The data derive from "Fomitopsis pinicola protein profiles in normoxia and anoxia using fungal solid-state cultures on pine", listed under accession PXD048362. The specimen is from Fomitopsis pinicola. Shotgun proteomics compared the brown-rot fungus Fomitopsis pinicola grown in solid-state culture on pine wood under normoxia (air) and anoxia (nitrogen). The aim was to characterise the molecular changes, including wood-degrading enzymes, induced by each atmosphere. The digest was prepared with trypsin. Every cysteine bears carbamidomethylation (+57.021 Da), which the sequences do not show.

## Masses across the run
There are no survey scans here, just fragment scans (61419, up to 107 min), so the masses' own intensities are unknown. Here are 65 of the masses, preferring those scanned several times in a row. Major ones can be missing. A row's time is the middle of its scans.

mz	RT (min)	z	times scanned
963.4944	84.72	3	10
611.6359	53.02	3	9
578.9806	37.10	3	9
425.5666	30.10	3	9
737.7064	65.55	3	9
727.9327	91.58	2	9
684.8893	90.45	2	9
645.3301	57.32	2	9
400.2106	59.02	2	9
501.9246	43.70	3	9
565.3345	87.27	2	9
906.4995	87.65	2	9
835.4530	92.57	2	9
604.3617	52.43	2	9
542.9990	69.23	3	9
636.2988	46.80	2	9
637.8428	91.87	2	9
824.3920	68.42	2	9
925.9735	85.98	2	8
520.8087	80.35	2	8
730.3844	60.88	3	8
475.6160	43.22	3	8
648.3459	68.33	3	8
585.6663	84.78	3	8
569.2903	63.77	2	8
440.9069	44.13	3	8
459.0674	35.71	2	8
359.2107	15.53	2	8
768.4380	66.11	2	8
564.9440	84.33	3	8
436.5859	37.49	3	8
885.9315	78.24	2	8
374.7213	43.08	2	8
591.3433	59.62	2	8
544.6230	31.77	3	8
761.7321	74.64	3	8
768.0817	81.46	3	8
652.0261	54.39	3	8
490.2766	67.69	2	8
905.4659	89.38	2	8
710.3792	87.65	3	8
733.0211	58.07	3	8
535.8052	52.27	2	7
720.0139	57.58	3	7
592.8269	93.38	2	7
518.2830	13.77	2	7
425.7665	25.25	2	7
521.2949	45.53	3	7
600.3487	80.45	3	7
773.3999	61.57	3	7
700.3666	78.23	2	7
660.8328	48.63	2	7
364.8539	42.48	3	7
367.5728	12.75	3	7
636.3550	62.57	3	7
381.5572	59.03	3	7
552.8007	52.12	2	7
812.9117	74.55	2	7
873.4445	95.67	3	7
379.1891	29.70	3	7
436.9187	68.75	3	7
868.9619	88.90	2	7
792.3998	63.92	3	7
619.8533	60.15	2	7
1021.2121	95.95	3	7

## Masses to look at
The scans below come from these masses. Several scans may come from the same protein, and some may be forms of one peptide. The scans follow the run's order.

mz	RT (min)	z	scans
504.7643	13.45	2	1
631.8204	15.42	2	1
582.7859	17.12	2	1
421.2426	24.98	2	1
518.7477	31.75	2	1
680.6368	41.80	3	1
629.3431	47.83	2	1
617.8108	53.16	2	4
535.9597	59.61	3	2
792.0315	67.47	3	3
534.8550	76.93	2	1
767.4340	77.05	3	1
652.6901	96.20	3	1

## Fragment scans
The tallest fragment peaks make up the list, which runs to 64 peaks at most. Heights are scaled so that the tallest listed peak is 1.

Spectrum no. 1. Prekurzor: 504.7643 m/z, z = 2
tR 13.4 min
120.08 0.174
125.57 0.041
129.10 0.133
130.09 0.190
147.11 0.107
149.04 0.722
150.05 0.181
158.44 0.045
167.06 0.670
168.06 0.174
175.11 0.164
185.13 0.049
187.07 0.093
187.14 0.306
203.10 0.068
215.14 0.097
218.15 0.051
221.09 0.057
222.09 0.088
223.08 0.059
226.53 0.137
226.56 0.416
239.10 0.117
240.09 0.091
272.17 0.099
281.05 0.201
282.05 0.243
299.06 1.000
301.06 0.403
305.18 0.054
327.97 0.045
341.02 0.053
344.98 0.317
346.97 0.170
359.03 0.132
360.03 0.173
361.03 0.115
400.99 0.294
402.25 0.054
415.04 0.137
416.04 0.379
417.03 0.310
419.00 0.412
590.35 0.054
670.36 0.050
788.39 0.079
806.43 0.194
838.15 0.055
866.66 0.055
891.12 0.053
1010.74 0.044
Interpreted peaks: y1 at 147.11, y2 at 218.15, y3 at 305.18, y6 at 590.35, y8 at 806.43, b2 at 203.10, y1-H2O at 129.10, y1-NH3 at 130.09, a2 at 175.11
What it could be:
- TTSEITASAK - 0.90
Source protein: Sacsin/Nov domain-containing protein (FOMPIDRAFT_1154498, S8ELB9, Fomitopsis schrenkii)

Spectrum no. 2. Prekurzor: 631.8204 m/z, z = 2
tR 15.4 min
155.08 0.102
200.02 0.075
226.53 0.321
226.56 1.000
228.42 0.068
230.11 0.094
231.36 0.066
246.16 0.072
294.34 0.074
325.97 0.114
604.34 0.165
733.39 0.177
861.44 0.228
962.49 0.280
Interpreted peaks: y2 at 246.16, y6 at 604.34, y7 at 733.39, y8 at 861.44, y9 at 962.49, b2-H2O at 155.08
What it could be:
- ATQTQESSALAR - 0.90
Source protein: Sacsin/Nov domain-containing protein (FOMPIDRAFT_1154498, S8ELB9, Fomitopsis schrenkii)

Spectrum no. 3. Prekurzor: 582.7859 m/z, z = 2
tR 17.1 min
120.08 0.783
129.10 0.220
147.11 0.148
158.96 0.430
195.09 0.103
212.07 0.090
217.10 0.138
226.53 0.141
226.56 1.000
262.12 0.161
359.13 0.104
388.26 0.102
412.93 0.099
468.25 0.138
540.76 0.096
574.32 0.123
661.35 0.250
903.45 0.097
Interpreted peaks: y1 at 147.11, y3 at 388.26, y5 at 574.32, y6 at 661.35, y8 at 903.45, b2 at 262.12, y1-H2O at 129.10, b3-NH3 at 359.13, immonium F at 120.08
What it could be:
- FNNQSADIQK - 0.99
Source protein: Uncharacterized protein (FOMPIDRAFT_1034183, S8EQX4, Fomitopsis schrenkii)

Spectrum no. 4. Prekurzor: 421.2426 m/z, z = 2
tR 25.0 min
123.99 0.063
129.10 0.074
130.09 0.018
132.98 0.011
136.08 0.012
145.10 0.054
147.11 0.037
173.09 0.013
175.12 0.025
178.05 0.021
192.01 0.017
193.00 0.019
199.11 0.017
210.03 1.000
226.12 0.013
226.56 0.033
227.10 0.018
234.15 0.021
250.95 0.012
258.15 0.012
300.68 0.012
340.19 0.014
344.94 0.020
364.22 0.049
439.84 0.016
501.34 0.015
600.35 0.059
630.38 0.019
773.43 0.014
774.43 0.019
Interpreted peaks: y1 at 147.11, y4 at 501.34, y5 at 630.38, y6++ at 364.22, y1-H2O at 129.10, y1-NH3 at 130.09, y2-NH3 at 258.15
What it could be:
- GGPELLQK - 0.90
Source protein: Protein transport protein SEC31 (DAEQUDRAFT_752055, A0A165N7Q2, Daedalea quercina)

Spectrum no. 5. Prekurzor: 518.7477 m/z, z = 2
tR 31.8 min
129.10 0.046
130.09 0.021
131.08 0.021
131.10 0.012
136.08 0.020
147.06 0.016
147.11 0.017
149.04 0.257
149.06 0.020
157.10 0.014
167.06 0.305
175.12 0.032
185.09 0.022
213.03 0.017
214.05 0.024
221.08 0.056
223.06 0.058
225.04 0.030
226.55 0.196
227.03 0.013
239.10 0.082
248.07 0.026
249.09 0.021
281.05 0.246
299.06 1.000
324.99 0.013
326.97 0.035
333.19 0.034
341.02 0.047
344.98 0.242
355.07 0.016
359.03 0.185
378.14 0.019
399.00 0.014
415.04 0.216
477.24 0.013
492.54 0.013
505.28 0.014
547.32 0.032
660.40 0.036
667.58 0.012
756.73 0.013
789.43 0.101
Interpreted peaks: y1 at 147.11, y2 at 333.19, y4 at 505.28, y8 at 789.43, b2 at 248.07, y1-H2O at 129.10, y1-NH3 at 130.09
What it could be:
- SCGGGITAWK - 0.90
Source protein: pectinesterase (FOMPIDRAFT_55277, S8DZD1, Fomitopsis schrenkii)

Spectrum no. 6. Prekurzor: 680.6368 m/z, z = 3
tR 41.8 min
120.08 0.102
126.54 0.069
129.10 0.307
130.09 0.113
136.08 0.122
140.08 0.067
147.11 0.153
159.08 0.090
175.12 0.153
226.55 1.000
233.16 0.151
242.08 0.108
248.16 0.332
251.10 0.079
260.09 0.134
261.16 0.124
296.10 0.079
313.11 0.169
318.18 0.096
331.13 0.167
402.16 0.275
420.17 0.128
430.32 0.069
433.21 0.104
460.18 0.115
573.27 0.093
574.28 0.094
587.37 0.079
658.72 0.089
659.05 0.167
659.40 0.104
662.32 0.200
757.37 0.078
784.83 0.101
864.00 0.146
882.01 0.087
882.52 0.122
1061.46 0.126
Interpreted peaks: none made
What it could be: unassigned

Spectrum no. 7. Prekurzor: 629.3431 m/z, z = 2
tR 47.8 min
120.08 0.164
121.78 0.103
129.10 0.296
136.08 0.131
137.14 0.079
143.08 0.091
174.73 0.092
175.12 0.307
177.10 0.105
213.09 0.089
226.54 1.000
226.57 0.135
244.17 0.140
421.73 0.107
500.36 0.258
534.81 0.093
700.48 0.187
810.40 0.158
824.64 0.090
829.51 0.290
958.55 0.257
Interpreted peaks: y1 at 175.12, y4 at 500.36, y6 at 700.48, y7 at 829.51, y8 at 958.55, y9-H2O++ at 534.81
What it could be:
- GNQEETVVLLR - 0.95
Source protein: Sacsin/Nov domain-containing protein (FOMPIDRAFT_1154498, S8ELB9, Fomitopsis schrenkii)

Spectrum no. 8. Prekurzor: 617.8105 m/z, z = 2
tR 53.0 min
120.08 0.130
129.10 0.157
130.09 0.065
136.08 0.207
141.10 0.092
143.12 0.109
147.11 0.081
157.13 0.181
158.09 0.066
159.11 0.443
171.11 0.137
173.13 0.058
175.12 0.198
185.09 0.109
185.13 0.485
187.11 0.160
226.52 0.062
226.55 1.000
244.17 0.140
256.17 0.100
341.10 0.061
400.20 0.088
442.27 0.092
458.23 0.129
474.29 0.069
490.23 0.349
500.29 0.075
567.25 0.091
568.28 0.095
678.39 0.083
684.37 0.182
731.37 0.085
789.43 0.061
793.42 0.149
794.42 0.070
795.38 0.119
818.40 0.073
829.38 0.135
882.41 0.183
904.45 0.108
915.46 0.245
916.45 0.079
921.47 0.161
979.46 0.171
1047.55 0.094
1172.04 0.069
Interpreted peaks: y1 at 147.11, y8 at 979.46, y8++ at 490.23, b2 at 185.13, b3 at 256.17, y1-H2O at 129.10, y1-NH3 at 130.09, a2 at 157.13, immonium F at 120.08
What it could be:
- LAACFEPDAIK - 0.30
Source protein: 2OGFeDO JBP1/TET oxygenase domain-containing protein (FOMPIDRAFT_1134949, S8DKJ4, Fomitopsis schrenkii), if the peptide is right

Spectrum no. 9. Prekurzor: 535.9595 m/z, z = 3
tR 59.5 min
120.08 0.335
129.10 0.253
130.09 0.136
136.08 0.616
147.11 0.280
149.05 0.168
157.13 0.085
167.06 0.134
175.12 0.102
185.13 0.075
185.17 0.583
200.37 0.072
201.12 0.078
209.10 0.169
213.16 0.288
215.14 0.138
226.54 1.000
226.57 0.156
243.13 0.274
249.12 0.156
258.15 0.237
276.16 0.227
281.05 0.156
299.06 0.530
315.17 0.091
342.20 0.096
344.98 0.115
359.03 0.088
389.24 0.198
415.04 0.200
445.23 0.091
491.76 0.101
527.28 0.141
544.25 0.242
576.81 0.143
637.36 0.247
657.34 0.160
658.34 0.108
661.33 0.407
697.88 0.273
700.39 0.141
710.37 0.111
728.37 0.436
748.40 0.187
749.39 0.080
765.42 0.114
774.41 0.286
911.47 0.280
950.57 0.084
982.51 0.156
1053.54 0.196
Interpreted peaks: y1 at 147.11, y2 at 276.16, y3 at 389.24, y5 at 637.36, y6 at 765.42, b5 at 544.25, b6 at 657.34, b7 at 728.37, y1-H2O at 129.10, y1-NH3 at 130.09, y2-H2O at 258.15, y6-NH3 at 748.40, b7-H2O at 710.37, b10-NH3 at 1053.54, b10-NH3++ at 527.28, immonium F at 120.08, immonium Y at 136.08
What it could be:
- YTAHALALQTFIEK - 0.99
Source protein: Protein transport protein SEC31 (DAEQUDRAFT_752055, A0A165N7Q2, Daedalea quercina)
Apparently also in the isolation window: LVLEVAAHLGENSVR, 3+, precursor 536.30. Ions: y1 at 175.12, b2 at 213.16, y6 at 661.33, y7 at 774.41, y8 at 911.47, y9 at 982.51

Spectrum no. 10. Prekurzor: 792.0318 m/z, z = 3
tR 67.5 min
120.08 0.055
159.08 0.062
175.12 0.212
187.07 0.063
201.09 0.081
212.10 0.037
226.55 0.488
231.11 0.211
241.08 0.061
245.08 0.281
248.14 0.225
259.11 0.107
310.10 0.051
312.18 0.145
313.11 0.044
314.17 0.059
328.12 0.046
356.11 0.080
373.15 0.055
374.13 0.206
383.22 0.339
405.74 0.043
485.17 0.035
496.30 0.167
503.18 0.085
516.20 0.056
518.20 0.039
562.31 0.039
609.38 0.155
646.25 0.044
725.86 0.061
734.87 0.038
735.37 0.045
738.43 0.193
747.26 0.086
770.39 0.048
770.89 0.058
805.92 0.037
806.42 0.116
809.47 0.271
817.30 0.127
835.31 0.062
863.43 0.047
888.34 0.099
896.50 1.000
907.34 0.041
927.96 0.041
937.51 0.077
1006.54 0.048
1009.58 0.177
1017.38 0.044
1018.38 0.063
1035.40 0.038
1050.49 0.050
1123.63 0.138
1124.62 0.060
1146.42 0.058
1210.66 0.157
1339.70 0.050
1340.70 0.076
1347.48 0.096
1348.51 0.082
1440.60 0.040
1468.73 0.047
Interpreted peaks: y1 at 175.12, y2 at 312.18, y3 at 383.22, y4 at 496.30, y5 at 609.38, y6 at 738.43, y7 at 809.47, y8 at 896.50, y9 at 1009.58, y10 at 1123.63, y10++ at 562.31, y11 at 1210.66, y12 at 1339.70, y13 at 1468.73, y13++ at 734.87, y14++ at 770.39, y15++ at 805.92, y16++ at 863.43, y17++ at 927.96, b7 at 835.31, b9 at 1035.40, y13-H2O++ at 725.86, b2-NH3 at 259.11, b3-H2O at 373.15, b4-NH3 at 503.18, b6-NH3 at 747.26, b7-H2O at 817.30, b8-H2O at 888.34, b9-H2O at 1017.38, b10-H2O at 1146.42, b12-H2O at 1347.48, a2 at 248.14, internal SA at 159.08, internal DA at 187.07, internal AE at 201.09, internal DE at 245.08, internal AEL at 314.17, immonium F at 120.08, y13++ M+1 at 735.37, y14++ M+1 at 770.89, y12 M+1 at 1340.70
What it could be:
- QFDEEDAAEESNISAELIAHR - 0.99
Source protein: Eukaryotic translation initiation factor 3 subunit B (PRT1, A0A165R5J3, Daedalea quercina)

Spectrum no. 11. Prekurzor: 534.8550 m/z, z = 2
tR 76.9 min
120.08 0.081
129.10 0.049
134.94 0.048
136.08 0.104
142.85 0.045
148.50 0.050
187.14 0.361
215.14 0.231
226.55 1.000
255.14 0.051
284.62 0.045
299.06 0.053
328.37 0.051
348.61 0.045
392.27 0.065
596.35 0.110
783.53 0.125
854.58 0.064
Interpreted peaks: y7 at 783.53, y7++ at 392.27, y8 at 854.58, b2 at 215.14, y1-H2O at 129.10, a2 at 187.14
What it could be:
- TLAPLVTILK - 0.60
Source protein: Uncharacterized protein (FOMPIDRAFT_1022705, S8FX31, Fomitopsis schrenkii), if the peptide is right

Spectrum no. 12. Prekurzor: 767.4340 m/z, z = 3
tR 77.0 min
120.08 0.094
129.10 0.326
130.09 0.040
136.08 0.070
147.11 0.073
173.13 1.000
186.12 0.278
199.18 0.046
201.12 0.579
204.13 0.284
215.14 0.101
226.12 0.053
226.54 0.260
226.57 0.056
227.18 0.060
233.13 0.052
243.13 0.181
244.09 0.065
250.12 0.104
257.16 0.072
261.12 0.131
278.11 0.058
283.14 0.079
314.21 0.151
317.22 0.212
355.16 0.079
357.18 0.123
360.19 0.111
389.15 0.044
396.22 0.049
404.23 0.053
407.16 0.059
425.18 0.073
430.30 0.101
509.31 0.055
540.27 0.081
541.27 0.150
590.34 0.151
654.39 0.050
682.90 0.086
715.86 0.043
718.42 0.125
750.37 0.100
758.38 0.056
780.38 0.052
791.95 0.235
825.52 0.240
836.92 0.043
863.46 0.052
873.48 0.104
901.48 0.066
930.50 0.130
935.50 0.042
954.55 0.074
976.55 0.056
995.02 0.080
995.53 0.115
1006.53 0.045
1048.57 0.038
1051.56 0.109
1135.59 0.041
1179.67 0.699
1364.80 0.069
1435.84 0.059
Interpreted peaks: y1 at 147.11, y6 at 590.34, y13++ at 715.86, b2 at 227.18, b3 at 314.21, y1-H2O at 129.10, y1-NH3 at 130.09, y2-NH3 at 201.12, a2 at 199.18
What it could be:
- LLSSLVKQEHRTTSEITASAK via the M+1 peak - 0.45
Source protein: Sacsin/Nov domain-containing protein (FOMPIDRAFT_1154498, S8ELB9, Fomitopsis schrenkii), if the peptide is right

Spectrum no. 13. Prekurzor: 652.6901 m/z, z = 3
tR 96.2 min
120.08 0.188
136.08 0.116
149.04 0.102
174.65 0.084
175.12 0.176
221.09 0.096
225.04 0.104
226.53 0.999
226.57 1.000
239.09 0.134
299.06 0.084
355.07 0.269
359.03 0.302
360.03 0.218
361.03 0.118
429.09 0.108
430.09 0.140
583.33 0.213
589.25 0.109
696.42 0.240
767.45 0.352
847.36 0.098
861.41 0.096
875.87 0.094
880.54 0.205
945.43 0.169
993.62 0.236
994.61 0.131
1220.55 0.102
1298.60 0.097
Interpreted peaks: y1 at 175.12, y5 at 583.33, y6 at 696.42, y7 at 767.45, y8 at 880.54, y9 at 993.62, b8-NH3 at 847.36, b9-H2O at 945.43, immonium F at 120.08
What it could be:
- QFVSSEDAVLLALSALHR - 0.90
Source protein: F-box domain-containing protein (FOMPIDRAFT_1135667, S8DRB3, Fomitopsis schrenkii)

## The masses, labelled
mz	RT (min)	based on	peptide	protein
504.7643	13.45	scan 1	TTSEITASAK	Sacsin/Nov domain-containing protein (S8ELB9)
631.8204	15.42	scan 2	ATQTQESSALAR	Sacsin/Nov domain-containing protein (S8ELB9)
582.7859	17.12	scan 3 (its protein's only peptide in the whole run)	FNNQSADIQK	Uncharacterized protein (S8EQX4) (rests on one peptide)
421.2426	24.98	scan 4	GGPELLQK	Protein transport protein SEC31 (A0A165N7Q2)
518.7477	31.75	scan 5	SCGGGITAWK	pectinesterase (S8DZD1)
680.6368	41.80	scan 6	unknown	-
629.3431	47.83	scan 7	GNQEETVVLLR	Sacsin/Nov domain-containing protein (S8ELB9)
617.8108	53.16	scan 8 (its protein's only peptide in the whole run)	LAACFEPDAIK (only a guess)	2OGFeDO JBP1/TET oxygenase domain-containing protein (S8DKJ4), if the peptide is right (rests on one peptide)
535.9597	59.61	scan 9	YTAHALALQTFIEK	Protein transport protein SEC31 (A0A165N7Q2)
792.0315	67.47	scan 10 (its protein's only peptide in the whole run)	QFDEEDAAEESNISAELIAHR	PRT1 (rests on one peptide)
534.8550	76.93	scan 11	TLAPLVTILK (uncertain)	Uncharacterized protein (S8FX31), if the peptide is right
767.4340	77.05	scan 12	LLSSLVKQEHRTTSEITASAK via the M+1 peak (only a guess)	Sacsin/Nov domain-containing protein (S8ELB9), if the peptide is right
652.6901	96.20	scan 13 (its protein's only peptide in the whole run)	QFVSSEDAVLLALSALHR	F-box domain-containing protein (S8DRB3) (rests on one peptide)

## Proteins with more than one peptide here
- Scans 1, 2 and 7: 3 peptides of Sacsin/Nov domain-containing protein (FOMPIDRAFT_1154498, S8ELB9, Fomitopsis schrenkii). These scans cover residues 751-761, 1269-1278 and 1336-1347 of its 1755 residues. Scan 12 may belong here too.
- Scans 4 and 9: 2 peptides of Protein transport protein SEC31 (DAEQUDRAFT_752055, A0A165N7Q2, Daedalea quercina). These scans cover residues 715-722 and 853-866 of its 1461 residues.